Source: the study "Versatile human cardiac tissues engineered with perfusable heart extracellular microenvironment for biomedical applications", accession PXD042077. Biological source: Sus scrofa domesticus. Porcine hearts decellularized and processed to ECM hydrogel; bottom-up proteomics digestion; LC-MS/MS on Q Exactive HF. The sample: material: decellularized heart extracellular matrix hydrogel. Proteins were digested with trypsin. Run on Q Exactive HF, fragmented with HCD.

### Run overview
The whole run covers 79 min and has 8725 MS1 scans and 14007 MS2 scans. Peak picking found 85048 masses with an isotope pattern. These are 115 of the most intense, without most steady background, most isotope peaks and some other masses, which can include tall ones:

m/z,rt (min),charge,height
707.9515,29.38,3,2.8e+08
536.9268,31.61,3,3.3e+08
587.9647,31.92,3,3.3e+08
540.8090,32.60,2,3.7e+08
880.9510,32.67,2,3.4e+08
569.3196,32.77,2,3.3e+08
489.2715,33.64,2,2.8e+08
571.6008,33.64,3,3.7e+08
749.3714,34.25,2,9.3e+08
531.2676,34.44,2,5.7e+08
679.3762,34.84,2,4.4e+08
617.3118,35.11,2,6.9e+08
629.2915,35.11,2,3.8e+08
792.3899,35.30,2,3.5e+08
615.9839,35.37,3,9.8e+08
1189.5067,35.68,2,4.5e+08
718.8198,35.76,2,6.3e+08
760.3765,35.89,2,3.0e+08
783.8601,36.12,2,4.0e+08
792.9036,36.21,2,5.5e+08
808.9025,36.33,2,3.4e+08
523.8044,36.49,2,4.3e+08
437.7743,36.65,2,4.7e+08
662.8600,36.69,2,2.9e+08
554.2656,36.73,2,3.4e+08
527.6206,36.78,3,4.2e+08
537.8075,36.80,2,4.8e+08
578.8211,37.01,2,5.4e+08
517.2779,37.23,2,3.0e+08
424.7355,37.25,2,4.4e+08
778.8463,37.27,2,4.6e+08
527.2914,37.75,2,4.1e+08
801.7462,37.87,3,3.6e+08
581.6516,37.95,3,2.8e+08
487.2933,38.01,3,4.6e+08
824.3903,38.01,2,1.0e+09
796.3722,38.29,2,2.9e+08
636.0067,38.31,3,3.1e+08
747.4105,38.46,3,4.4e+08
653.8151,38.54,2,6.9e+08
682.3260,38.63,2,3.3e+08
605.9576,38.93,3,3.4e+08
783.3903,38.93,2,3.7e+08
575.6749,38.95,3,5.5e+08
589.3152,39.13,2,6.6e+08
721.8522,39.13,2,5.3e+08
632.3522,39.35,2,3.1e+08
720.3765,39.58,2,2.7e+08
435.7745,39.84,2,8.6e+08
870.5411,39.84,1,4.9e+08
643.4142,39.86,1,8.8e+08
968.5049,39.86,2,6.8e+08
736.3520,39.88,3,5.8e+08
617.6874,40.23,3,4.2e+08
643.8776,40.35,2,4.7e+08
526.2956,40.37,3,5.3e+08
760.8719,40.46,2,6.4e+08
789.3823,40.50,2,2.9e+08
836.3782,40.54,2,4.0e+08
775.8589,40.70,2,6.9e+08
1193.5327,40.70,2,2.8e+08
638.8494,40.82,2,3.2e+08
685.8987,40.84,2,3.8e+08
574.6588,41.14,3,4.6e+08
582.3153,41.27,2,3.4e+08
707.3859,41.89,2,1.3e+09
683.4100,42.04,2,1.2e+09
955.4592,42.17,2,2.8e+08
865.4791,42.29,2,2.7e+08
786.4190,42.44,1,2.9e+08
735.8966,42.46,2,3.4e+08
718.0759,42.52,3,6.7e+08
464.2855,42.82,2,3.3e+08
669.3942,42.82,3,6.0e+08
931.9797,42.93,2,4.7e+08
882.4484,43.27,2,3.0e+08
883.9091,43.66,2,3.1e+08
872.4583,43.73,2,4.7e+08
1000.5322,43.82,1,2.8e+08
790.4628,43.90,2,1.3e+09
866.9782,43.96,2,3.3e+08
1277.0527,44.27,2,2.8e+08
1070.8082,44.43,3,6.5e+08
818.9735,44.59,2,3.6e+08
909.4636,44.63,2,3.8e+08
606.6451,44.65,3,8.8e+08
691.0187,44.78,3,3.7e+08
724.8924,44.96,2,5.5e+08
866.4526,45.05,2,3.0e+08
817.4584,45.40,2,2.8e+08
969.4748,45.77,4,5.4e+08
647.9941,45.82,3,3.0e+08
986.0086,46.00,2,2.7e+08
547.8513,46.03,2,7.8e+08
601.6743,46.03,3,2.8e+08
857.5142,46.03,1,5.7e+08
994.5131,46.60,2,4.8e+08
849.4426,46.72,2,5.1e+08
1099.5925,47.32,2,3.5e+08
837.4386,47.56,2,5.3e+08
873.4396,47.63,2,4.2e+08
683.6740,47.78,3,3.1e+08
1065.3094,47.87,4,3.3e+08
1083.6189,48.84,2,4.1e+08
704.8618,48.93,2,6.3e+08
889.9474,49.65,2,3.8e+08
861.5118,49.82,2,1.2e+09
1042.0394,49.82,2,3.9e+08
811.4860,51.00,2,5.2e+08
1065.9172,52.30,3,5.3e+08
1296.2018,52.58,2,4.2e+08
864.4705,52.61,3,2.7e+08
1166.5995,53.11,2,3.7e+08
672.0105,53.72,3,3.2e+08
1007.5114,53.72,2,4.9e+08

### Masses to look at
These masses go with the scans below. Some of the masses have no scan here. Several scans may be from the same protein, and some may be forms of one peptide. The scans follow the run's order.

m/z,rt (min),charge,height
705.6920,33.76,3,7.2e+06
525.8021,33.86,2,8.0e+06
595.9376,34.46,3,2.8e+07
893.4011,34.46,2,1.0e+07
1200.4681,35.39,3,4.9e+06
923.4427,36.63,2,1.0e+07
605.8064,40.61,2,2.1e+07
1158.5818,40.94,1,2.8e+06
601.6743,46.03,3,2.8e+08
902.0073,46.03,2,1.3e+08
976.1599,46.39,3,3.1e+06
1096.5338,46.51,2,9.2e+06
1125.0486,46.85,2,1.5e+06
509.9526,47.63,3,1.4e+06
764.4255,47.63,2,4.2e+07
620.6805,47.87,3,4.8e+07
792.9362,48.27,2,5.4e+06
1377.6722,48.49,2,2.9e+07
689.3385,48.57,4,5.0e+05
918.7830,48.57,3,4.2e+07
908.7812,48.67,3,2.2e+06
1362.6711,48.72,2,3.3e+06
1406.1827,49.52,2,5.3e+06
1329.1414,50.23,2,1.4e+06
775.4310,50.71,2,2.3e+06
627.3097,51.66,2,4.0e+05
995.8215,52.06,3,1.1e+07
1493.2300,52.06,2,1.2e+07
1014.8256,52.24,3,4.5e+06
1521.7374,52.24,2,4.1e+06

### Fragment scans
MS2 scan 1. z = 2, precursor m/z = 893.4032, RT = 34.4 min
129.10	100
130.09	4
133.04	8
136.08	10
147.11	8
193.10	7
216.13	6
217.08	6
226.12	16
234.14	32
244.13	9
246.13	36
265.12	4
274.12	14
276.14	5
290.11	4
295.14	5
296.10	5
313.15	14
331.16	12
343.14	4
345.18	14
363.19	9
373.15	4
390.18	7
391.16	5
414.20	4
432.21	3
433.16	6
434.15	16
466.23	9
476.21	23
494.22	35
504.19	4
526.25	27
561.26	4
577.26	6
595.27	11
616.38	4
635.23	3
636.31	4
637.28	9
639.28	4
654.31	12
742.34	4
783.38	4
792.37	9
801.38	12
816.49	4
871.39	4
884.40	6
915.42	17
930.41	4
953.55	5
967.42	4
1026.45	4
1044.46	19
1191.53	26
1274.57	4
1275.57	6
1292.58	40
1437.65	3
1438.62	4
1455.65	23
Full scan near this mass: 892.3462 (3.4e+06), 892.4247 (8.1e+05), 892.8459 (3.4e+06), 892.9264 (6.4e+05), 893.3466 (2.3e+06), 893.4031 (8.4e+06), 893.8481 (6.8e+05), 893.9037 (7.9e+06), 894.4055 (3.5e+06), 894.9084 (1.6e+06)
Proposed peptides:
1) SDKYTFENFQYESK, probability 0.99
From: Myozenin 2 (A0A4X1V397)
Fragment annotation:
y1-H2O	129.10
y10	1292.58
b4	494.22
y2	234.14
y4	526.25
y9	1191.53
y11	1455.65
b4-H2O	476.21
y8	1044.46
y7	915.42
b3-H2O	313.15
y3-H2O	345.18
b3	331.16
y5	654.31
y6	801.38
b5	595.27
imm. Y	136.08
y3	363.19
a4	466.23
y5-NH3	637.28
y12²⁺	792.37
int. DK	244.13
y1	147.11
int. NFQ	390.18
y2-H2O	216.13
p-H2O²⁺	884.40
int. ES	217.08
b5-H2O	577.26
int. FEN	391.16
int. FQ	276.14
b6	742.34
y1-NH3	130.09
b8-H2O	967.42
y11-NH3	1438.62
y8-H2O	1026.45
y10-H2O	1274.57
b7	871.39
int. YT	265.12

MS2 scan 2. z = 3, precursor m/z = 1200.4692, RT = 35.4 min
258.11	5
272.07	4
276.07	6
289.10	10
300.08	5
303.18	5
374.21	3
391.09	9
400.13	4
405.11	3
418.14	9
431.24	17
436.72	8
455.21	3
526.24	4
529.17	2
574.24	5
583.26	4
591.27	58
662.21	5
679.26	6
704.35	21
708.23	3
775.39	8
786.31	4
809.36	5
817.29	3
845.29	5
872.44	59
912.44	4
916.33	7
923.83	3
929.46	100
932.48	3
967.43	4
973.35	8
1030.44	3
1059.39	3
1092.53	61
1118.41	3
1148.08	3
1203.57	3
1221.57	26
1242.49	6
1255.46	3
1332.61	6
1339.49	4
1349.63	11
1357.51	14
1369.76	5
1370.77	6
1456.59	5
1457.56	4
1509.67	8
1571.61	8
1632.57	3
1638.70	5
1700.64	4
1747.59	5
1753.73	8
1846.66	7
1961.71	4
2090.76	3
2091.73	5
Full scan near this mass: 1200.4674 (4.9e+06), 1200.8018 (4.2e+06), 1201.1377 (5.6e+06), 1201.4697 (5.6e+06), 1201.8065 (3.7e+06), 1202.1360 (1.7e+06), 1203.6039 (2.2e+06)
Proposed peptides:
1) DC(+57.02)DPGYHAGPEGTC(+57.02)DDVDEC(+57.02)QEYGPAIC(+57.02)GAQR, probability 0.99
From: Latent-transforming growth factor beta-binding protein 4 (A0A480IJJ4)
Fragment annotation:
y9	929.46
y10	1092.53
y8	872.44
y5	591.27
y11	1221.57
y6	704.35
y4	431.24
b13	1357.51
y12	1349.63
int. C(+57.02)Q	289.10
int. EC(+57.02)Q	418.14
b3	391.09
y7	775.39
y15	1753.73
y13	1509.67
y8²⁺	436.72
b9	973.35
b17	1846.66
b8	916.33
b2	276.07
b13²⁺	679.26
y12-NH3	1332.61
y2	303.18
b7	845.29
y14	1638.70
int. QE	258.11
y5-NH3	574.24
b16	1747.59
y9-NH3	912.44
int. PGYHAG	583.26
b13-H2O	1339.49
int. EC(+57.02)Q-H2O	400.13
b18	1961.71
int. PGYHA	526.24
y3	374.21
int. DEC(+57.02)	405.11
int. PGYH	455.21
b6	708.23
b15	1632.57
a7	817.29

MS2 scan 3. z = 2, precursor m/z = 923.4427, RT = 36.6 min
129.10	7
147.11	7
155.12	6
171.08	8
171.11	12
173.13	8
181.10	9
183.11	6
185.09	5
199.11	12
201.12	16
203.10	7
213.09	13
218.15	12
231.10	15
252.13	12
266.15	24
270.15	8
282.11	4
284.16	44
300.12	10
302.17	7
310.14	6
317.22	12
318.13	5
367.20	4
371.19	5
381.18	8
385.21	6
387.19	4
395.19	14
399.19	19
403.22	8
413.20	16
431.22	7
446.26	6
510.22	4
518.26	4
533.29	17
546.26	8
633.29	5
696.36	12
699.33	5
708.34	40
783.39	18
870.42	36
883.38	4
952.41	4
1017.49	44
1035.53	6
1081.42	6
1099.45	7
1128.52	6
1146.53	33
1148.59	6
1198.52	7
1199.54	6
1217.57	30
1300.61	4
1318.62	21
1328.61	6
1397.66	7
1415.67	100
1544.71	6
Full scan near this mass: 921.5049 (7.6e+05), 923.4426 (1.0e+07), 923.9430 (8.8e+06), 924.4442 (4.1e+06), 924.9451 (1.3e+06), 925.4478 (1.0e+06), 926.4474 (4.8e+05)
Proposed peptides:
1) LSTEPTAEFSSYSEVAK, probability 0.99
From: Reticulon (RTN4, A0A8D1UIZ3)
Fragment annotation:
y13	1415.67
b3-H2O	284.16
y9	1017.49
y13²⁺	708.34
y8	870.42
y10	1146.53
y11	1217.57
y12	1318.62
int. EPTA	399.19
y7	783.39
y5	533.29
b2	201.12
b4-H2O	413.20
int. TE	231.10
int. TE-H2O	213.09
int. PTA-H2O	252.13
y6	696.36
int. VA	171.11
y2	218.15
int. PT	199.11
y3	317.22
int. STE-H2O	300.12
int. PT-H2O	181.10
a2	173.13
int. PTAEF	546.26
int. PTA	270.15
a4	403.22
y1-H2O	129.10
b4	431.22
int. TE-CO	203.10
y1	147.11
y13-H2O	1397.66
b3	302.17
y14	1544.71
y10-H2O	1128.52
b2-H2O	183.11
y4	446.26
y13-H2O²⁺	699.33
int. PTAEFS	633.29
int. STE	318.13
int. SEVA	387.19
y12-H2O	1300.61

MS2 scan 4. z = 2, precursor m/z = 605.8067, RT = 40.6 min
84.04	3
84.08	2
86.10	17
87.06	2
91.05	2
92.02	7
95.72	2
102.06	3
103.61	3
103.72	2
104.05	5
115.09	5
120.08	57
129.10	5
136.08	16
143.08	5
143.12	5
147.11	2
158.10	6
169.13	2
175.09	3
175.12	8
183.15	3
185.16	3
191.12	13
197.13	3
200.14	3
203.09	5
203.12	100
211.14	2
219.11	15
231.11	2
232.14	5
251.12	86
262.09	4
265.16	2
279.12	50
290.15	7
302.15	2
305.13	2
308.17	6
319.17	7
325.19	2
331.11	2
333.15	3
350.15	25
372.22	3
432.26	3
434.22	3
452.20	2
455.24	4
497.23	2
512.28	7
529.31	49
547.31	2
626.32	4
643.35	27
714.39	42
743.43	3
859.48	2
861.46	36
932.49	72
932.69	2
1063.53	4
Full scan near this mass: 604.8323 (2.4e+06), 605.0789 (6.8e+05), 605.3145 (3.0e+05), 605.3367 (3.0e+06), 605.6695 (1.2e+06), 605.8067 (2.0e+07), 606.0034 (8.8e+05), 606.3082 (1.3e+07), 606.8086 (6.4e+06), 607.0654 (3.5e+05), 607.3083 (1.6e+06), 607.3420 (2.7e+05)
Proposed peptides:
1) FMAFANPLSGR, probability 0.99
From: Myozenin 2 (A0A4X1V397)
Fragment annotation:
a2	251.12
y9	932.49
imm. F	120.08
b2	279.12
y5	529.31
y7	714.39
y8	861.46
y6	643.35
b3	350.15
imm. L/I	86.10
int. AF	219.11
int. AF-CO	191.12
y1	175.12
y5-NH3	512.28
y3	319.17
int. AFA	290.15
y1-NH3	158.10
int. MA	203.09
imm. M	104.05
y2	232.14
y10	1063.53
y6-NH3	626.32
int. FAN	333.15
int. MA-CO	175.09
int. PL-CO	183.15
y4	432.26
y5²⁺	265.16
int. PL	211.14
imm. N	87.06
int. NPL	325.19
y3-NH3	302.15

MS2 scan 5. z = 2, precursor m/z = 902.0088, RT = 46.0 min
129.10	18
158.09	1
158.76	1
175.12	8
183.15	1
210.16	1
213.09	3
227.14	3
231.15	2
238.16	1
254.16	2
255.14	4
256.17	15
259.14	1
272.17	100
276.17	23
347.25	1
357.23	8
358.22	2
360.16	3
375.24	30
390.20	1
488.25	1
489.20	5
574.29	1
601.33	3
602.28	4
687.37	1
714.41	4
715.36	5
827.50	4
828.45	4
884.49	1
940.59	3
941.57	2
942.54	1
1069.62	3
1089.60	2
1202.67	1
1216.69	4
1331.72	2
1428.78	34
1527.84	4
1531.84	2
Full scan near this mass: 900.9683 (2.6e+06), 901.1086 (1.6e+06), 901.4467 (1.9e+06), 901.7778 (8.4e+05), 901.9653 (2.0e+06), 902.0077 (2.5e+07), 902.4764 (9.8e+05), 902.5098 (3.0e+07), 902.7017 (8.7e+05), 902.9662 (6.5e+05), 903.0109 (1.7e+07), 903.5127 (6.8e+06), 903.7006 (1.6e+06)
Proposed peptides:
1) FKVPDFELLLLTDPR, probability 0.99
From: Myozenin 2 (A0A4X1V397)
Fragment annotation:
y2	272.17
y12	1428.78
b3	375.24
b2	276.17
y1	175.12
b3-H2O	357.23
int. PDFELL	715.36
int. PDFE	489.20
y6	714.41
y10	1216.69
y2-NH3	255.14
y13	1527.84
y7	827.50
int. PD	213.09
y8	940.59
int. PDF	360.16
y9	1069.62
y5	601.33
b3-NH3	358.22
b13	1531.84
y2-H2O	254.16
y11	1331.72
b9	1089.60
a3	347.25
int. FEL	390.20
y4	488.25
b2-NH3	259.14
y1-NH3	158.09

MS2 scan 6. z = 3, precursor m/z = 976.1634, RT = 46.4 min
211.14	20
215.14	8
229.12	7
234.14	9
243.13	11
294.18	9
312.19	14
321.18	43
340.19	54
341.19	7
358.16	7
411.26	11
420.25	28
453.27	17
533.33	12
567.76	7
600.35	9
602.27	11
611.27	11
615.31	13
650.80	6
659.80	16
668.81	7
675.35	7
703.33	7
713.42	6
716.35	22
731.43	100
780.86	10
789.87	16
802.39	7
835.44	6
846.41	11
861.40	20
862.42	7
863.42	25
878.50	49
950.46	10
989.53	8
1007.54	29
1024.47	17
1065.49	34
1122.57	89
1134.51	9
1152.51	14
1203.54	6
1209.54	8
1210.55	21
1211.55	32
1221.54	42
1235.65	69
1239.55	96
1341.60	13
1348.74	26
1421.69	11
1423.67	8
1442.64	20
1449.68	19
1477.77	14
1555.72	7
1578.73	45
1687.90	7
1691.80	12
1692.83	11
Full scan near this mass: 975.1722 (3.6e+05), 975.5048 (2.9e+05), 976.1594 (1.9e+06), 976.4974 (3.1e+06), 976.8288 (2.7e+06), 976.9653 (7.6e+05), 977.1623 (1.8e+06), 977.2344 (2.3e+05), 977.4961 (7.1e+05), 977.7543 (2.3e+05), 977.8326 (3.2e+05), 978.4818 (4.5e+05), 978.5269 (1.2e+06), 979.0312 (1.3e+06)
Proposed peptides:
1) IRESETFSDSSPIEIIDEFPTLVSSK, probability 0.99
From: Reticulon (RTN4, A0A8D1UIZ3)
Fragment annotation:
y7	731.43
b11	1239.55
y10	1122.57
y11	1235.65
int. PIE	340.19
y8	878.50
b14	1578.73
y3	321.18
b11-H2O	1221.54
b9	1065.49
a11	1211.55
y9	1007.54
y4	420.25
y12	1348.74
b7	863.42
int. PI	211.14
b13	1449.68
int. PIEI	453.27
b14²⁺	789.87
b12-H2O²⁺	659.80
y13	1477.77
int. PTL	312.19
b10	1152.51
b5	615.31
y5	533.33
b15	1691.80
int. PTLV	411.26
b15²⁺	846.41
int. IE	243.13
a13	1421.69
b14-H2O²⁺	780.86
b8	950.46
int. PTL-H2O	294.18
y2	234.14
b10-H2O	1134.51
int. TL	215.14
y9-H2O	989.53
int. ID	229.12
b12²⁺	668.81
int. IDE	358.16
b10-H2O²⁺	567.76
y15	1687.90
y7-H2O	713.42

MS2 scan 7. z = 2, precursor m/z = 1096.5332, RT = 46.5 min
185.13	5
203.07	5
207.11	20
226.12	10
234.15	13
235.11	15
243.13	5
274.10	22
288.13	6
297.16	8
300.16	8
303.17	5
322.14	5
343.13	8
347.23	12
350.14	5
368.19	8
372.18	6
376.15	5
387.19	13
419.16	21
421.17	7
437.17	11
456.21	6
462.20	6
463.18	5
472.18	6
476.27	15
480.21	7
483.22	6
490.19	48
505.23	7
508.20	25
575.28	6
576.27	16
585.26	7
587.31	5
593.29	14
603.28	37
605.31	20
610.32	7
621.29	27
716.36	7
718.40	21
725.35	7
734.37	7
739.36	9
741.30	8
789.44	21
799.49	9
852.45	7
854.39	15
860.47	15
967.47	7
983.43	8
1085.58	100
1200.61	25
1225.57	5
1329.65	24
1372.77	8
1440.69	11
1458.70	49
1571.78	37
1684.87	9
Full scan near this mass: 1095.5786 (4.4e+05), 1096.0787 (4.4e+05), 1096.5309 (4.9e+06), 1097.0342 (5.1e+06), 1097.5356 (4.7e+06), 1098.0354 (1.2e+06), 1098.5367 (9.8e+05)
Proposed peptides:
1) SFSDALIEEDPQAALEELSK, probability 0.99
From: Protein SGT1 homolog (SUGT1, A0A8D1T5E0)
Fragment annotation:
y10	1085.58
y13	1458.70
b5-H2O	490.19
b6-H2O	603.28
y14	1571.78
b6	621.29
b5	508.20
y11	1200.61
y12	1329.65
int. SDA	274.10
b4-H2O	419.16
y6	718.40
y7	789.44
a2	207.11
y5	605.31
b2	235.11
y8	860.47
y4	476.27
a6	593.29
y2	234.15
int. SDAL	387.19
y3	347.23
b4	437.17
y13-H2O	1440.69
int. PQ	226.12
y15	1684.87
int. PQA	297.16
int. PQAA	368.19
int. DAL	300.16
b7-H2O	716.36
int. PQAALE	610.32
b7	734.37
a5	480.21
int. FSDA	421.17
int. IEE	372.18
int. FSD	350.14
int. IE	243.13
b3	322.14
int. AL	185.13
int. SD	203.07
y5-H2O	587.31

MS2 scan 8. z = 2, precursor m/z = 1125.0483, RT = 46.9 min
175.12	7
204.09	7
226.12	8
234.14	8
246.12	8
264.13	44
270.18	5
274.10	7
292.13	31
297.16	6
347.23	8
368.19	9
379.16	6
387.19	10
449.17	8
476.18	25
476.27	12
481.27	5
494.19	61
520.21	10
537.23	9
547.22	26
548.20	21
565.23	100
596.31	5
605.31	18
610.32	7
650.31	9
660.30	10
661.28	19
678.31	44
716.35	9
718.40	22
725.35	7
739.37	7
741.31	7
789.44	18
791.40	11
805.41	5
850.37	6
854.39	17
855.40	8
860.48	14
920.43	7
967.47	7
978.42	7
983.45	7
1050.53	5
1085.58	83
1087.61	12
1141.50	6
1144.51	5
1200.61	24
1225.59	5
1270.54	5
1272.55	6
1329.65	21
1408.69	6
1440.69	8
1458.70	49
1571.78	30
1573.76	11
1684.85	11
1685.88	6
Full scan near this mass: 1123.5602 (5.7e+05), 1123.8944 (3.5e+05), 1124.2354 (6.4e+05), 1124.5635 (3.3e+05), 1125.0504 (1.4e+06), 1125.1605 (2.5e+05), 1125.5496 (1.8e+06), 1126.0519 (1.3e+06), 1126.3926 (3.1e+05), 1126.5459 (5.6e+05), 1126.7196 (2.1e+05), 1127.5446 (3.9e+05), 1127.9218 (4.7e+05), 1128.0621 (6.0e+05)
Relative to scan 7, this peptide measures about 57.03 Da heavier. The peaks in common include that scan's y7, y8, y10, y11, y12, y13, y14 and y15. Moved by the same mass: scan 7's b2 to 292.13, b3 to 379.16, b4 to 494.19, b5 to 565.23, b6 to 678.31.
Proposed peptides:
1) (+57.02)-SFSDALIEEDPQAALEELSK, probability 0.60
From: Protein SGT1 homolog (SUGT1, A0A8D1T5E0), if the peptide is right
Fragment annotation:
b5	565.23
y10	1085.58
b4	494.19
y13	1458.70
b6	678.31
a2	264.13
b2	292.13
y14	1571.78
b5-H2O	547.22
b4-H2O	476.18
y11	1200.61
y6	718.40
y12	1329.65
y5	605.31
y7	789.44
y8	860.48
y4	476.27
b7	791.40
y15	1684.85
b6-H2O	660.30
int. SDAL	387.19
a5	537.23
a6	650.31
int. PQAA	368.19
int. PQ	226.12
y13-H2O	1440.69
y2	234.14
y3	347.23
b8	920.43
int. PQAALE	610.32
b3	379.16
int. PQA	297.16
int. PQAAL	481.27

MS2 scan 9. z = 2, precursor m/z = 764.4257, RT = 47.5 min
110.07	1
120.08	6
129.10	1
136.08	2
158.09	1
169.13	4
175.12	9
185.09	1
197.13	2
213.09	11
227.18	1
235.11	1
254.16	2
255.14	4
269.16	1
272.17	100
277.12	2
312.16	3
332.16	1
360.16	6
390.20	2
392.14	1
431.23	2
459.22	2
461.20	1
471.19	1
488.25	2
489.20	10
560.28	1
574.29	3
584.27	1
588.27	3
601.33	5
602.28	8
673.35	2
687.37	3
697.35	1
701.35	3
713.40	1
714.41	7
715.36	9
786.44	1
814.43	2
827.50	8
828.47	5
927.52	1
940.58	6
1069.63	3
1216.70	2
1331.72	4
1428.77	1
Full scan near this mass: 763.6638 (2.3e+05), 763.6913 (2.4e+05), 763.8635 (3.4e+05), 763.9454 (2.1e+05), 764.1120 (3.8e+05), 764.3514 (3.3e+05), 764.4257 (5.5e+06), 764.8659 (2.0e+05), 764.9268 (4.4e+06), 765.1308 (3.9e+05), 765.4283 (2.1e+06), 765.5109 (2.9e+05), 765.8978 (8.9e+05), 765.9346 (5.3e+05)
Against scan 5, this peptide measures about 275.17 Da lighter. The peaks in common include scan 5's y5, y6, y7, y8, y9, y10, y11 and y12. Shifted by that mass: scan 5's b9 to 814.43 (b7 here).
Proposed peptides:
1) VPDFELLLLTDPR, probability 0.99
From: Myozenin 2 (A0A4X1V397)
Fragment annotation:
y2	272.17
int. PD	213.09
int. PDFE	489.20
y1	175.12
int. PDFELL	715.36
y7	827.50
y6	714.41
y8	940.58
int. PDF	360.16
imm. F	120.08
y5	601.33
y2-NH3	255.14
a2	169.13
y11	1331.72
y9	1069.63
b3	312.16
b5	588.27
b6	701.35
a4	431.23
y10	1216.70
b2	197.13
b7	814.43
int. FEL	390.20
a6	673.35
y2-H2O	254.16
int. FE	277.12
b4	459.22
y4	488.25
int. DFE	392.14
int. PD-CO	185.09
a7	786.44
int. LL	227.18
a5	560.28
y1-NH3	158.09
b8	927.52
y12	1428.77

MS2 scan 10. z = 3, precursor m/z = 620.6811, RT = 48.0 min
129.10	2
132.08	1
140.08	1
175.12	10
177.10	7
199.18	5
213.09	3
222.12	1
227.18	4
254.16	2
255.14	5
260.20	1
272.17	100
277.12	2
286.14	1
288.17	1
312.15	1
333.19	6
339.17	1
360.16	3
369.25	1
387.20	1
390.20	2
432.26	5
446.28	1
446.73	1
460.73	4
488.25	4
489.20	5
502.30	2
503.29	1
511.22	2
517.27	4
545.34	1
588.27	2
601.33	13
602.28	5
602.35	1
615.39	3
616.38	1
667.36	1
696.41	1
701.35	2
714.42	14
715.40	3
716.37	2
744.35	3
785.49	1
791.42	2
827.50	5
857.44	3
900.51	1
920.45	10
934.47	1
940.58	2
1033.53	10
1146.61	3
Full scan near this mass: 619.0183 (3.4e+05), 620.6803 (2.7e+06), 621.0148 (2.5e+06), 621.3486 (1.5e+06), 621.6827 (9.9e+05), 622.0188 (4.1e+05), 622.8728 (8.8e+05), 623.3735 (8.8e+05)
Compared with scan 5, the neutral mass is about 57.02 Da heavier. The peaks in common include that scan's y1, y2, y4, y5, y6, y7 and y8. Shifted by that mass: scan 5's b2 to 333.19, b3 to 432.26, b9 to 1146.61.
Proposed peptides:
1) (+57.02)-FKVPDFELLLLTDPR, probability 0.70
From: Myozenin 2 (A0A4X1V397), if the peptide is right
Fragment annotation:
y2	272.17
y6	714.42
y5	601.33
b8	1033.53
y1	175.12
b7	920.45
a1	177.10
b2	333.19
y7	827.50
int. LL-CO	199.18
y2-NH3	255.14
int. PDFEL	602.28
b3	432.26
int. PDFE	489.20
b8²⁺	517.27
b7²⁺	460.73
int. LL	227.18
y4	488.25
int. PD	213.09
b9	1146.61
int. PDF	360.16
y2-H2O	254.16
y8	940.58
int. FE	277.12
int. FEL	390.20
b6	791.42
y6-H2O	696.41
y3	387.20
int. FELL	503.29
int. VPD	312.15

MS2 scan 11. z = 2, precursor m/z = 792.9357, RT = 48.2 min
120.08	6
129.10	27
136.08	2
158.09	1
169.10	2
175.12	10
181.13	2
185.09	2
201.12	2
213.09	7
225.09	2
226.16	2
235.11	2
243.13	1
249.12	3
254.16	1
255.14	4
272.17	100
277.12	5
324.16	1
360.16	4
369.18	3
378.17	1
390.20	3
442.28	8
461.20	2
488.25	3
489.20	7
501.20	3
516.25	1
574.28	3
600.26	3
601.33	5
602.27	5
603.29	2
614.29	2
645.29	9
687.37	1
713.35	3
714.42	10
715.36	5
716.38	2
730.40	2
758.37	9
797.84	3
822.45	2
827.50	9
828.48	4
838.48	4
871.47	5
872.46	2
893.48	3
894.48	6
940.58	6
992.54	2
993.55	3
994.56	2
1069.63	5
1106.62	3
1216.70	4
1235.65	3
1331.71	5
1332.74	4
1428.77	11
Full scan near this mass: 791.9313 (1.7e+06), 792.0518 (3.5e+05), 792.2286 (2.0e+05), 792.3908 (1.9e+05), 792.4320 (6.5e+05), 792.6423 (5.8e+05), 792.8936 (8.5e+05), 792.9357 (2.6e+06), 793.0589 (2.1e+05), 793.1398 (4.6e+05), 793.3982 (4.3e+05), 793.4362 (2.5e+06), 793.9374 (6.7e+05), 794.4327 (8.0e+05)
Compared with scan 9, this peptide measures about 57.02 Da heavier. Shared peaks include that scan's y5, y6, y7, y8, y9, y10, y11 and y12. Moved by the same mass: scan 9's b3 to 369.18, b4 to 516.25, b5 to 645.29, b6 to 758.37, b7 to 871.47.
Proposed peptides:
1) (+57.02)-VPDFELLLLTDPR, probability 0.90
From: Myozenin 2 (A0A4X1V397)
Fragment annotation:
y2	272.17
a1	129.10
y12	1428.77
y6	714.42
y1	175.12
b5	645.29
b6	758.37
y7	827.50
int. PDFE	489.20
int. PD	213.09
y8	940.58
imm. F	120.08
b7	871.47
y9	1069.63
y11	1331.71
y5	601.33
int. PDFELL	715.36
int. FE	277.12
y2-NH3	255.14
int. PDF	360.16
y10	1216.70
b3	369.18
int. FEL	390.20
int. FE-CO	249.12
y4	488.25
int. PD-CO	185.09
a2	226.16
b4	516.25
y1-NH3	158.09
y2-H2O	254.16
int. EL	243.13

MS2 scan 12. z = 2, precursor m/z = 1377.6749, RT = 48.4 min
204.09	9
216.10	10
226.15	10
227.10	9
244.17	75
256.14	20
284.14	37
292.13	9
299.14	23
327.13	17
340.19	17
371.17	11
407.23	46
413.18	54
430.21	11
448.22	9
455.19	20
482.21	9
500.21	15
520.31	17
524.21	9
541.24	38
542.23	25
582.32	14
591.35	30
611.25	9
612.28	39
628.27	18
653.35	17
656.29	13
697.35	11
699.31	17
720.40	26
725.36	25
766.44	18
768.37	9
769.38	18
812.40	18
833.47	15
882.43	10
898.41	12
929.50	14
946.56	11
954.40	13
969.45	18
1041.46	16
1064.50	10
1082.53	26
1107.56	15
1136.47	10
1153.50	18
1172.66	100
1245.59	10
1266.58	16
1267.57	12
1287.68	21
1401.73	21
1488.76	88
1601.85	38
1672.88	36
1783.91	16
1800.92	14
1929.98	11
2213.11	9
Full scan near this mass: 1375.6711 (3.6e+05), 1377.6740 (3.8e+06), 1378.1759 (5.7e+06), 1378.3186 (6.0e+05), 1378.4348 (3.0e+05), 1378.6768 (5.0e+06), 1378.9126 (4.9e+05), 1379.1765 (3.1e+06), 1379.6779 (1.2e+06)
Proposed peptides:
1) YYQSPWEQAISNDPELLEALYPK, probability 0.99
From: Myozenin 2 (A0A4X1V397)
Fragment annotation:
y10	1172.66
y13	1488.76
y2	244.17
int. PWE	413.18
y3	407.23
int. PWEQA	612.28
y14	1601.85
int. PWEQ	541.24
int. PW	284.14
y15	1672.88
y5	591.35
y6	720.40
int. PWEQAI	725.36
a2	299.14
y12	1401.73
y11	1287.68
b3	455.19
int. PW-CO	256.14
b9	1153.50
y4	520.31
int. PELLEA	653.35
int. PEL	340.19
b2	327.13
y16-NH3	1783.91
b10	1266.58
int. SPWE	500.21
y7	833.47
y16	1800.92
int. PELLE	582.32
b7	954.40
y17	1929.98
int. SPW	371.17
y8	946.56
int. QS	216.10
b9-NH3	1136.47
y2-H2O	226.15
y19	2213.11
int. PE	227.10
int. YQ	292.13
b4-H2O	524.21

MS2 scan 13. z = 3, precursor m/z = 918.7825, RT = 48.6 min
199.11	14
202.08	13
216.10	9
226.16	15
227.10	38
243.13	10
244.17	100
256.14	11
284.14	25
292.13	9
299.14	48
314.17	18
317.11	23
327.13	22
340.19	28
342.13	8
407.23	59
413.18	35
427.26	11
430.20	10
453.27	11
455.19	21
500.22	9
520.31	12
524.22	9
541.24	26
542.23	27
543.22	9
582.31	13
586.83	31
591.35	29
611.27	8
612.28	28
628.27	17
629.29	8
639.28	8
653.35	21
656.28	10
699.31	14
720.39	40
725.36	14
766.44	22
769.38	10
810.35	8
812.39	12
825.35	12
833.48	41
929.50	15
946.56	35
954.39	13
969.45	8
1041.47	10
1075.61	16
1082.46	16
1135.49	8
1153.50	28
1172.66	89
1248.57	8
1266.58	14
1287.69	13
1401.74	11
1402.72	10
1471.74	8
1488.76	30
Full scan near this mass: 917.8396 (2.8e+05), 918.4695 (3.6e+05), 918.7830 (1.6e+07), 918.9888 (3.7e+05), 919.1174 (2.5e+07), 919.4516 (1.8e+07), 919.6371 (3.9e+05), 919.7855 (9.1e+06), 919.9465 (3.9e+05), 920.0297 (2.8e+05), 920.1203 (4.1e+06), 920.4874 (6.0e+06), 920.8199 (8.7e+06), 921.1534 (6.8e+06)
Same neutral mass as scan 12, in a different charge state and at about the same time. Shared peaks include that scan's y4, y5, y6, y7, y8, y10, y11 and y13.
Proposed peptides:
1) YYQSPWEQAISNDPELLEALYPK, probability 0.99
From: Myozenin 2 (A0A4X1V397)
Fragment annotation:
y2	244.17
y10	1172.66
y3	407.23
a2	299.14
y7	833.48
y6	720.39
int. PE	227.10
int. PWE	413.18
y8	946.56
y10²⁺	586.83
y13	1488.76
y5	591.35
int. PEL	340.19
int. PWEQA	612.28
b9	1153.50
b4	542.23
int. PWEQ	541.24
int. PW	284.14
int. SND	317.11
b2	327.13
b3	455.19
int. PELLEA	653.35
int. LEA	314.17
b8	1082.46
y9	1075.61
y2-H2O	226.16
int. PWEQAI	725.36
int. PE-CO	199.11
b10	1266.58
y11	1287.69
int. PELLE	582.31
b7	954.39
int. SN	202.08
y4	520.31
int. LLEA	427.26
int. PW-CO	256.14
int. PELL	453.27
int. EL	243.13
int. YQ	292.13
int. SPWE	500.22
int. QS	216.10
b4-H2O	524.22
b9-H2O	1135.49
int. DPE	342.13
y13-NH3	1471.74
b5	639.28
b10-H2O	1248.57

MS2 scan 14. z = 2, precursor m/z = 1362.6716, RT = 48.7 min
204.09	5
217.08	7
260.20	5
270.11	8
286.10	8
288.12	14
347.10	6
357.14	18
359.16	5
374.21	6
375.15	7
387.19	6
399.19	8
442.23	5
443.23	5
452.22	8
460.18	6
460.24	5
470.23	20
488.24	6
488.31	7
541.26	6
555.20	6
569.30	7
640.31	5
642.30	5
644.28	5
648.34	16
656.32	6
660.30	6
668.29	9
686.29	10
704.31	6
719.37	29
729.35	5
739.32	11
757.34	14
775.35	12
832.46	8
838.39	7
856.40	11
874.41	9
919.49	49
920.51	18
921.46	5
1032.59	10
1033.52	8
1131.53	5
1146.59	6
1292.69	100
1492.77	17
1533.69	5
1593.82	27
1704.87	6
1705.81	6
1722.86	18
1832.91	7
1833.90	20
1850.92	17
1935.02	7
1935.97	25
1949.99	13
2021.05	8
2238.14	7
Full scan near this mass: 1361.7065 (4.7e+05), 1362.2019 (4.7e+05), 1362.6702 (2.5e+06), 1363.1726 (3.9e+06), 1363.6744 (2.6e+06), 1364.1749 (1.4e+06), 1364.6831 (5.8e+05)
Proposed peptides:
1) ASESISEAVQETEAPYISIAC(+57.02)DLIK, probability 0.99
From: Reticulon (RTN4, A0A8D1UIZ3)
Fragment annotation:
y11	1292.69
y8	919.49
y6	719.37
y14	1593.82
y16-NH3	1833.90
b5-H2O	470.23
y15	1722.86
b4-H2O	357.14
y16	1850.92
y13	1492.77
y5	648.34
b8-H2O	757.34
b3	288.12
y17	1949.99
b8	775.35
b9-H2O	856.40
y9	1032.59
b9	874.41
y7	832.46
b3-H2O	270.11
b4	375.15
y4	488.31
int. SE	217.08
y16-H2O	1832.91
int. PYI	374.21
int. SEAV	387.19
b5	488.24
y15-H2O	1704.87
int. AC(+57.02)D	347.10
b7	704.31
b11	1131.53
a5	460.24
y2	260.20
int. QET	359.16

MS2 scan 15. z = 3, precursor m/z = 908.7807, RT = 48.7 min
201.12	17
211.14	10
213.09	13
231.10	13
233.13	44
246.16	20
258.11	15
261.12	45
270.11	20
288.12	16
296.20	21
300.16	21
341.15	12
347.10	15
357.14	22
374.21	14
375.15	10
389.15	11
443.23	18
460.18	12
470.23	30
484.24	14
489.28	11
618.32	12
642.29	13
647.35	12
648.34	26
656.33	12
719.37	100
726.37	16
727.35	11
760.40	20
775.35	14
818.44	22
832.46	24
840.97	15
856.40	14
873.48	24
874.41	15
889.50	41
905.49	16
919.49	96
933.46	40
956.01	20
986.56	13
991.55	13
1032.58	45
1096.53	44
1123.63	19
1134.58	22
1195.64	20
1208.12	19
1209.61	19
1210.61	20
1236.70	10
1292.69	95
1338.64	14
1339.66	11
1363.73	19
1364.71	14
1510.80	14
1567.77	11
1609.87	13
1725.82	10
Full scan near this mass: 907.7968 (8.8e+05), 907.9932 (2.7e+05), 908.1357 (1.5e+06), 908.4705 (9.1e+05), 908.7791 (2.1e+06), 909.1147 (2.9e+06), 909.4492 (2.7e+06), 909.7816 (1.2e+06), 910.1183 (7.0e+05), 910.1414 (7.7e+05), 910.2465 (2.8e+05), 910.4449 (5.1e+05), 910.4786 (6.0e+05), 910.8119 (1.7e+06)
The same neutral mass as scan 14, in a different charge state and at about the same time. Recurring here: that scan's b8, b9, y5, y6, y7, y8, y9 and y11.
Proposed peptides:
1) ASESISEAVQETEAPYISIAC(+57.02)DLIK, probability 0.99
From: Reticulon (RTN4, A0A8D1UIZ3)
Fragment annotation:
y6	719.37
y8	919.49
y11	1292.69
y9	1032.58
int. PY	261.12
int. PY-CO	233.13
b5-H2O	470.23
y5	648.34
y7	832.46
b4-H2O	357.14
int. EAV	300.16
y10	1195.64
y22-NH3²⁺	1210.61
b3-H2O	270.11
y12	1363.73
int. SI	201.12
b3	288.12
int. AC(+57.02)D	347.10
b9	874.41
int. QE	258.11
int. PYI	374.21
b9-H2O	856.40
b8	775.35
int. ET-H2O	213.09
int. ET	231.10
int. IAC(+57.02)D	460.18
int. C(+57.02)DL	389.15
b4	375.15
Another precursor seems to contribute: GTETTLALPIASDLELYDVTENSLR, 3+, precursor 907.80. Ions: y4 489.28, y5 618.32, y7 818.44, y8 933.46, y9 1096.53, y10 1209.61

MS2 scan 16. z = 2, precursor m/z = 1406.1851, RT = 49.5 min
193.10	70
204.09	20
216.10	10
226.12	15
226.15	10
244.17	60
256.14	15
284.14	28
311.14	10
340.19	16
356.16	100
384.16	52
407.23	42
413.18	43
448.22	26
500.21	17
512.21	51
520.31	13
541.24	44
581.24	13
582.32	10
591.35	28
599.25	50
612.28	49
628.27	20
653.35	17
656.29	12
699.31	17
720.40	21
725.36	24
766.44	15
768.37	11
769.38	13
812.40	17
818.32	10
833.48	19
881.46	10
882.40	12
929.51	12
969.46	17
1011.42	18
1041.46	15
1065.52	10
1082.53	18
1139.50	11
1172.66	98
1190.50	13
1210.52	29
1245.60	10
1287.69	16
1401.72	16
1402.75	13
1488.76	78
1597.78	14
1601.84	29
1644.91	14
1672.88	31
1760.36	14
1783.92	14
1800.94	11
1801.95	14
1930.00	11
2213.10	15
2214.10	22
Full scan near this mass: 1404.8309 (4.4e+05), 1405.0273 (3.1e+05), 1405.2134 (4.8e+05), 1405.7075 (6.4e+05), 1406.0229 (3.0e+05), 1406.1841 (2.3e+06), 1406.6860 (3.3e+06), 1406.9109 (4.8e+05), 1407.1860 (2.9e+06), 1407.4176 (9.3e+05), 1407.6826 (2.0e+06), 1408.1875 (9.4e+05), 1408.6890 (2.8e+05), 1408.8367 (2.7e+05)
Against scan 12, this peptide measures about 57.02 Da heavier. Recurring here: that scan's y11, y12, y13, y14, y15, y16, y17 and y19. Shifted by that mass: that scan's b2 to 384.16, b3 to 512.21, b7 to 1011.42, b9 to 1210.52.
Proposed peptides:
1) (+57.02)-YYQSPWEQAISNDPELLEALYPK, probability 0.75
From: Myozenin 2 (A0A4X1V397), if the peptide is right
Fragment annotation:
a2	356.16
y10	1172.66
y13	1488.76
a1	193.10
y2	244.17
b2	384.16
b3	512.21
b4	599.25
int. PWEQA	612.28
int. PWEQ	541.24
int. PWE	413.18
y3	407.23
y15	1672.88
b9	1210.52
y14	1601.84
int. PW	284.14
y5	591.35
int. PWEQAI	725.36
y19+i	2214.10
y6	720.40
y7	833.48
b7	1011.42
int. SPWE	500.21
int. PELLEA	653.35
int. PEL	340.19
y11	1287.69
y12	1401.72
int. PW-CO	256.14
y19	2213.10
y16+i	1801.95
y16-NH3	1783.92
y4	520.31
b4-H2O	581.24
b8	1139.50
y16	1800.94
y17	1930.00
int. PELLE	582.32
y2-H2O	226.15
int. QS	216.10

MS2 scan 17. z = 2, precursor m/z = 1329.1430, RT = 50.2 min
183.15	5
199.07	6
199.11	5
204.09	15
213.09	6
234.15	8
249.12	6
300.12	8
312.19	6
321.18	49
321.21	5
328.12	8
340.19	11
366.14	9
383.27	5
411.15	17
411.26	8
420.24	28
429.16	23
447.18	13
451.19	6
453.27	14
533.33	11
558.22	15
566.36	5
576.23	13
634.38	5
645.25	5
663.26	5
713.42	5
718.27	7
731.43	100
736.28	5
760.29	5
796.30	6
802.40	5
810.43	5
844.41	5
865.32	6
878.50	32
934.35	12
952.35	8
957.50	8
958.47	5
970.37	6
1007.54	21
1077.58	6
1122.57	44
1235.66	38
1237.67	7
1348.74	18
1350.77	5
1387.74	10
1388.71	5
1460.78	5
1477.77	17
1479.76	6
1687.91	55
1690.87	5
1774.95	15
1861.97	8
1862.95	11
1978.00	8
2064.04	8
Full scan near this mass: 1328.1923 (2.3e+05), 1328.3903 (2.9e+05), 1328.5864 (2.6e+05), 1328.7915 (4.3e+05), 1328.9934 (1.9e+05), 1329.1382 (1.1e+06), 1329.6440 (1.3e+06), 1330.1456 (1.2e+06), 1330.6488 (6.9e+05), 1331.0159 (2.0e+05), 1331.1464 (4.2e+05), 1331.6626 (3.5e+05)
Against scan 6, this peptide measures about 269.20 Da lighter. Recurring here: scan 6's y7, y8, y9, y10, y11, y12, y13 and y15. Shifted by that mass: scan 6's b9 to 796.30 (b7 here), b11 to 970.37 (b9 here).
Proposed peptides:
1) ESETFSDSSPIEIIDEFPTLVSSK, probability 0.99
From: Reticulon (RTN4, A0A8D1UIZ3)
Fragment annotation:
y7	731.43
y15	1687.91
y3	321.18
y10	1122.57
y11	1235.66
y8	878.50
y4	420.24
b4-H2O	429.16
y9	1007.54
y12	1348.74
y13	1477.77
y16	1774.95
int. PIEI	453.27
b5-H2O	576.23
y5	533.33
int. PIE	340.19
int. PTLV	411.26
b9-H2O	952.35
y17	1861.97
y19	2064.04
b3-H2O	328.12
y2	234.15
b8-H2O	865.32
int. TF	249.12
b7	796.30
b9	970.37
int. PTL	312.19
b2-H2O	199.07
int. TFSD	451.19
int. PIEII	566.36
b6-H2O	663.26
y7-H2O	713.42
y6	634.38
int. PT	199.11

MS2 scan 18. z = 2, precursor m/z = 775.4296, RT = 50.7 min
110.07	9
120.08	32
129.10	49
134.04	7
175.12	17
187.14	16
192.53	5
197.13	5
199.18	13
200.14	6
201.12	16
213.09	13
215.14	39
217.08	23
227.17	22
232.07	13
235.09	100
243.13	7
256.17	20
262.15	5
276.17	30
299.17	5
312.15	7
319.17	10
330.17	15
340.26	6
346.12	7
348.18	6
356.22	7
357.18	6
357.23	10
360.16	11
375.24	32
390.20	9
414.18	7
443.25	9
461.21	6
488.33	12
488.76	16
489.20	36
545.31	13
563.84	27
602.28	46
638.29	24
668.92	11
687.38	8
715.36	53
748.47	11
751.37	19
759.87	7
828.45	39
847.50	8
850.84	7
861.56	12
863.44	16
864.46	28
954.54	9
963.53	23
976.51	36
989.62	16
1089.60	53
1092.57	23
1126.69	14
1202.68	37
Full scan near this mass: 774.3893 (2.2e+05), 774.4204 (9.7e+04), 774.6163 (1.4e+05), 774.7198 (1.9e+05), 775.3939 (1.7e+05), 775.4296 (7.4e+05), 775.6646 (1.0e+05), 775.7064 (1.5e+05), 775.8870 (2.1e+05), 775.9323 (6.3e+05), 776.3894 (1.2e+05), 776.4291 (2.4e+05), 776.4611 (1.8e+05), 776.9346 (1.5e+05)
Against scan 5, this peptide measures about 253.16 Da lighter. The peaks in common include scan 5's b2, b3 and b9. Shifted by that mass: scan 5's y4 to 235.09 (y2 here), y5 to 348.18 (y3 here), y10 to 963.53 (y8 here).
Proposed peptides:
1) FKVPDFELLLLTD, probability 0.99
From: Myozenin 2 (A0A4X1V397)
Fragment annotation:
y2	235.09
int. PDFELL	715.36
b9	1089.60
int. PDFEL	602.28
b10	1202.68
b8	976.51
int. PDFE	489.20
b3	375.24
imm. F	120.08
b2	276.17
y2-H2O	217.08
y8	963.53
b8²⁺	488.76
b7	863.44
y3-H2O	330.17
b9²⁺	545.31
int. PDF	360.16
b3-H2O	357.23
y4-H2O	443.25
int. FEL	390.20
y1	134.04
int. VPD	312.15
int. ELL	356.22
y3	348.18
int. LLL	340.26

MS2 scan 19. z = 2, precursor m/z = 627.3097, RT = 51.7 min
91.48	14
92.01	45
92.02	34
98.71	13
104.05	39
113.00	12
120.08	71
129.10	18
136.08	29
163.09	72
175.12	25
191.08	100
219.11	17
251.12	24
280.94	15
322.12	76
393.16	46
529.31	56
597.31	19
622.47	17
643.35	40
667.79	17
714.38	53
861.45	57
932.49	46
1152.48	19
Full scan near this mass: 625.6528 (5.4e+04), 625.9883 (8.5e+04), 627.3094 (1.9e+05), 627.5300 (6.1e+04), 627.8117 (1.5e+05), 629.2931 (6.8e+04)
Compared with scan 4, this peptide measures about 43.01 Da heavier. Shared peaks include scan 4's y1, y5, y6, y7, y8 and y9. Shifted by that mass: scan 4's b2 to 322.12, b3 to 393.16.
Proposed peptides:
1) (+43.01)-FMAFANPLSGR, probability 0.90
From: Myozenin 2 (A0A4X1V397)
Fragment annotation:
b1	191.08
b2	322.12
a1	163.09
imm. F	120.08
y8	861.45
y5	529.31
y7	714.38
b3	393.16
y9	932.49
y6	643.35
imm. M	104.05
y1	175.12
int. AF	219.11

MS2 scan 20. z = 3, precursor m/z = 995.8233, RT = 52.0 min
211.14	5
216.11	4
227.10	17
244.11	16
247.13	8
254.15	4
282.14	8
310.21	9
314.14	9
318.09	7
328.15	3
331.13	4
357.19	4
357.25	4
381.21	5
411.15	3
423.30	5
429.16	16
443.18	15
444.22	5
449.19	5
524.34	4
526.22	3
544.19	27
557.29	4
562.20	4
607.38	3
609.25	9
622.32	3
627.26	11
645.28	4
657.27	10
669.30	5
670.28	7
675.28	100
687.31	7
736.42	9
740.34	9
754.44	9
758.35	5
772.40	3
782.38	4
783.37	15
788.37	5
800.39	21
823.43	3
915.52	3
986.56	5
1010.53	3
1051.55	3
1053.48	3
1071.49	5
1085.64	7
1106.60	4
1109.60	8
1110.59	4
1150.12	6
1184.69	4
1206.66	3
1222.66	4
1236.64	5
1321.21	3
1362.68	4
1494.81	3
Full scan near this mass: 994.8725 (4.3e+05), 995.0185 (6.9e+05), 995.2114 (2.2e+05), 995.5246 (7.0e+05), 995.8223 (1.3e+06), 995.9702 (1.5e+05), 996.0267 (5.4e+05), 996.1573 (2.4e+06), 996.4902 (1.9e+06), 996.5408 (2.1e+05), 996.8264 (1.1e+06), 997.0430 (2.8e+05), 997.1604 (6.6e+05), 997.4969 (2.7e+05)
Proposed peptides:
1) GWISENIPIVITTEPTEDTTIPESDDL, probability 0.90
From: Myozenin 2 (A0A4X1V397)
Fragment annotation:
y6	675.28
int. PESDD	544.19
b7	800.39
int. EP	227.10
int. PESD	429.16
b2	244.11
b7-NH3	783.37
int. PTED	443.18
y6-H2O	657.27
int. PES	314.14
int. PIV	310.21
b10	1109.60
y2	247.13
int. SDD	318.09
b6-NH3	670.28
b6	687.31
int. IPIV	423.30
y4	449.19
int. IP	211.14
b4	444.22
b6-H2O	669.30
y7	788.37
b3	357.19
b7-H2O	782.38
int. SEN	331.13
int. PIVIT	524.34
b11	1222.66
a2	216.11
int. TEP	328.15
b9	1010.53
a7	772.40

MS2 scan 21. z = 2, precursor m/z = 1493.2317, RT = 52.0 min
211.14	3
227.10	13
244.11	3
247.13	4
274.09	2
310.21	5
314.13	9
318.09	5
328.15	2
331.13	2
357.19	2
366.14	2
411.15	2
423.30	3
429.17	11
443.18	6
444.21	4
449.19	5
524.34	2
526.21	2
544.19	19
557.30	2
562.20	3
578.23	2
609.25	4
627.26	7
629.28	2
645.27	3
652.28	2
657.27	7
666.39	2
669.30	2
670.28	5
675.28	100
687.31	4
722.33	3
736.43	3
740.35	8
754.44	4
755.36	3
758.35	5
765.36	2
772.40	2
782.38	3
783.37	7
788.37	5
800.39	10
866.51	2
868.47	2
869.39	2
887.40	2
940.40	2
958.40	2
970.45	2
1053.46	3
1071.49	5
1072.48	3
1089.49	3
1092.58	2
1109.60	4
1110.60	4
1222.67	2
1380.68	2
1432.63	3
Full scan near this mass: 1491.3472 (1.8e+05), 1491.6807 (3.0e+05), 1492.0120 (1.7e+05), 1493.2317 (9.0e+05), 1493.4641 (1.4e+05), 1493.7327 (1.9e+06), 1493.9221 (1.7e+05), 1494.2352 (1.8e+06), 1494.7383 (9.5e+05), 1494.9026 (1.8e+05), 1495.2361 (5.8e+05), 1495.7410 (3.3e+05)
Same neutral mass as scan 20, in a different charge state and at about the same time. The peaks in common include that scan's b6, b7, b10, b11, y2, y4, y6 and y7.
Proposed peptides:
1) GWISENIPIVITTEPTEDTTIPESDDL, probability 0.90
From: Myozenin 2 (A0A4X1V397)
Fragment annotation:
y6	675.28
int. PESDD	544.19
int. EP	227.10
b7	800.39
int. PES	314.13
b7-NH3	783.37
y6-H2O	657.27
int. PTED	443.18
y7	788.37
int. SDD	318.09
int. PIV	310.21
y4	449.19
b6-NH3	670.28
y2	247.13
b10+i	1110.60
b10	1109.60
b6	687.31
y13	1432.63
b2	244.11
b7-H2O	782.38
int. IP	211.14
int. IPIV	423.30
int. PTEDTT	645.27
a7	772.40
b3	357.19
int. PIVIT	524.34
int. SEN	331.13
b11	1222.67
b10-NH3	1092.58
b6-H2O	669.30
int. TEP	328.15
y5	578.23

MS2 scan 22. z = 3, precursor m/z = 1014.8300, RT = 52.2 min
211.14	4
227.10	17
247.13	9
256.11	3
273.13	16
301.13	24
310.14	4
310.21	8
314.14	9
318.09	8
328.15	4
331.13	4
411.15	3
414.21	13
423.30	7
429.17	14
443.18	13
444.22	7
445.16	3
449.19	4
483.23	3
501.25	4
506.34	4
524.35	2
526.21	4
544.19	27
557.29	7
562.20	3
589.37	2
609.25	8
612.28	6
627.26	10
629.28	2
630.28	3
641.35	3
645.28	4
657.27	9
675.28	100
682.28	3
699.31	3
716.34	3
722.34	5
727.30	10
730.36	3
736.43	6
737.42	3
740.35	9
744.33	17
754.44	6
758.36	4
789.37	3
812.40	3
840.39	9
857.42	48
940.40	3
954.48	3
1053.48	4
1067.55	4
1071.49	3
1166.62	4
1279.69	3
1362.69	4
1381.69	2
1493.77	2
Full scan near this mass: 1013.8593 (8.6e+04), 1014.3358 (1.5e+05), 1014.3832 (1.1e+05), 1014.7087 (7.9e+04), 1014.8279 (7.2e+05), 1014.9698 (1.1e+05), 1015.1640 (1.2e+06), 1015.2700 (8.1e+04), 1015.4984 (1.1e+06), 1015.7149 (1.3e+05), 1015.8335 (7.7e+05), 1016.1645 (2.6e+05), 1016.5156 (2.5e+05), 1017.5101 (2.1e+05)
Compared with scan 21, the neutral mass is about 57.02 Da heavier. Shared peaks include scan 21's y2, y4 and y6. Moved by the same mass: that scan's b2 to 301.13, b3 to 414.21, b6 to 744.33, b7 to 857.42, b10 to 1166.62.
Proposed peptides:
1) (+57.02)-GWISENIPIVITTEPTEDTTIPESDDL, probability 0.75
From: Myozenin 2 (A0A4X1V397), if the peptide is right
Fragment annotation:
y6	675.28
b7	857.42
int. PESDD	544.19
b2	301.13
b6	744.33
int. EP	227.10
a2	273.13
b3	414.21
int. PTED	443.18
b6-NH3	727.30
b7-NH3	840.39
int. PES	314.14
y6-H2O	657.27
y2	247.13
int. PIV	310.21
int. SDD	318.09
int. IPIV	423.30
b5-H2O	612.28
int. SEN	331.13
y4	449.19
b4	501.25
b9	1067.55
b10	1166.62
int. IP	211.14
int. TEP	328.15
int. PTEDTT	645.28
int. TEP-H2O	310.14
b4-H2O	483.23
b5	630.28
a6	716.34
b8	954.48
int. PIVIT	524.35

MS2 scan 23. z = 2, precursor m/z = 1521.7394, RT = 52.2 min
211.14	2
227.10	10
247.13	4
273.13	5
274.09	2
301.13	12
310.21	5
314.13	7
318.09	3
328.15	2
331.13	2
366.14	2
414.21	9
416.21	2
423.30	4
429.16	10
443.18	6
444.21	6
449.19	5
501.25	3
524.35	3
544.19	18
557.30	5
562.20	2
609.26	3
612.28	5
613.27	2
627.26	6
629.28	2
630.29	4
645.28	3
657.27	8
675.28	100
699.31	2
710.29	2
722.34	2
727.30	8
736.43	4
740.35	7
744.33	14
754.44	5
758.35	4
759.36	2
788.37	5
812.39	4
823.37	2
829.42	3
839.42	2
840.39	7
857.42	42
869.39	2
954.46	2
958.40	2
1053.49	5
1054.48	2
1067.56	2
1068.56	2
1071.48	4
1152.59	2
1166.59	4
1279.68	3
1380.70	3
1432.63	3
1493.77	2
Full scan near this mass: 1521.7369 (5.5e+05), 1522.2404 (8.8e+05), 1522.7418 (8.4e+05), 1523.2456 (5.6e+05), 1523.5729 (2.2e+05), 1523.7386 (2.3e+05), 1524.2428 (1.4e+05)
Relative to scan 21, the neutral mass is about 57.02 Da heavier. Shared peaks include that scan's y2, y4, y6, y7 and y13. Moved by the same mass: scan 21's b2 to 301.13, b3 to 414.21, b6 to 744.33, b7 to 857.42.
Proposed peptides:
1) (+57.02)-GWISENIPIVITTEPTEDTTIPESDDL, probability 0.75
From: Myozenin 2 (A0A4X1V397), if the peptide is right
Fragment annotation:
y6	675.28
b7	857.42
int. PESDD	544.19
b6	744.33
b2	301.13
int. EP	227.10
int. PESD	429.16
b3	414.21
b6-NH3	727.30
y6-H2O	657.27
int. PES	314.13
b7-NH3	840.39
int. PTED	443.18
y7	788.37
y4	449.19
a2	273.13
int. PIV	310.21
b5-H2O	612.28
y2	247.13
b5	630.29
int. IPIV	423.30
y13	1432.63
b4	501.25
int. PIVIT	524.35
a7	829.42
int. SDD	318.09
int. SEN	331.13
b9+i	1068.56
int. IP	211.14
b8	954.46
b9	1067.56
int. TEP	328.15

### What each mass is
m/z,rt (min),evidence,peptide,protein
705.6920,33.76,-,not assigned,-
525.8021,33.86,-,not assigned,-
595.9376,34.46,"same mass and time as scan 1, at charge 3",SDKYTFENFQYESK,Myozenin 2 (A0A4X1V397)
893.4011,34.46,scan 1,SDKYTFENFQYESK,Myozenin 2 (A0A4X1V397)
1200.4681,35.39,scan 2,DC(+57.02)DPGYHAGPEGTC(+57.02)DDVDEC(+57.02)QEYGPAIC(+57.02)GAQR,Latent-transforming growth factor beta-binding protein 4 (A0A480IJJ4)
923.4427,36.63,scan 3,LSTEPTAEFSSYSEVAK,RTN4
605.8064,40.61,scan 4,FMAFANPLSGR,Myozenin 2 (A0A4X1V397)
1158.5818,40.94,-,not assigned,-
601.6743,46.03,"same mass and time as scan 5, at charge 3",FKVPDFELLLLTDPR,Myozenin 2 (A0A4X1V397)
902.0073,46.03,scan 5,FKVPDFELLLLTDPR,Myozenin 2 (A0A4X1V397)
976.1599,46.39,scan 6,IRESETFSDSSPIEIIDEFPTLVSSK,RTN4
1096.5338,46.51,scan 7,SFSDALIEEDPQAALEELSK,SUGT1
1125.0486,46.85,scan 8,(+57.02)-SFSDALIEEDPQAALEELSK (uncertain),"SUGT1, if the peptide is right"
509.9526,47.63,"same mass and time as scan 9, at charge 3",VPDFELLLLTDPR,Myozenin 2 (A0A4X1V397)
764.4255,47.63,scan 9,VPDFELLLLTDPR,Myozenin 2 (A0A4X1V397)
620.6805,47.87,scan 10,(+57.02)-FKVPDFELLLLTDPR (uncertain),"Myozenin 2 (A0A4X1V397), if the peptide is right"
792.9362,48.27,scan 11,(+57.02)-VPDFELLLLTDPR,Myozenin 2 (A0A4X1V397)
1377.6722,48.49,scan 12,YYQSPWEQAISNDPELLEALYPK,Myozenin 2 (A0A4X1V397)
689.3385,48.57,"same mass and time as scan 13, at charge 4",YYQSPWEQAISNDPELLEALYPK,Myozenin 2 (A0A4X1V397)
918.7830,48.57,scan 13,YYQSPWEQAISNDPELLEALYPK,Myozenin 2 (A0A4X1V397)
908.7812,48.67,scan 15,ASESISEAVQETEAPYISIAC(+57.02)DLIK,RTN4
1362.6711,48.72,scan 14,ASESISEAVQETEAPYISIAC(+57.02)DLIK,RTN4
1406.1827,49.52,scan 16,(+57.02)-YYQSPWEQAISNDPELLEALYPK (uncertain),"Myozenin 2 (A0A4X1V397), if the peptide is right"
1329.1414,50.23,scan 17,ESETFSDSSPIEIIDEFPTLVSSK,RTN4
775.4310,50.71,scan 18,FKVPDFELLLLTD,Myozenin 2 (A0A4X1V397)
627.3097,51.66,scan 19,(+43.01)-FMAFANPLSGR,Myozenin 2 (A0A4X1V397)
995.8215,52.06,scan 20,GWISENIPIVITTEPTEDTTIPESDDL,Myozenin 2 (A0A4X1V397)
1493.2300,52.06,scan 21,GWISENIPIVITTEPTEDTTIPESDDL,Myozenin 2 (A0A4X1V397)
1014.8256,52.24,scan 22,(+57.02)-GWISENIPIVITTEPTEDTTIPESDDL (uncertain),"Myozenin 2 (A0A4X1V397), if the peptide is right"
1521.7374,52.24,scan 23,(+57.02)-GWISENIPIVITTEPTEDTTIPESDDL (uncertain),"Myozenin 2 (A0A4X1V397), if the peptide is right"

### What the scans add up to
- Scans 1, 4, 5, 9, 11, 12, 13, 18, 19, 20 and 21: 7 peptides of Myozenin 2 (A0A4X1V397). These scans cover residues 65-78, 158-180, 215-240 and 249-275 of its 275 residues. Scans 10, 16, 22 and 23 may belong here too.
- Scans 3, 6, 14, 15 and 17: 4 peptides of Reticulon (RTN4, A0A8D1UIZ3). These scans cover residues 687-711, 715-731 and 860-885 of its 1199 residues.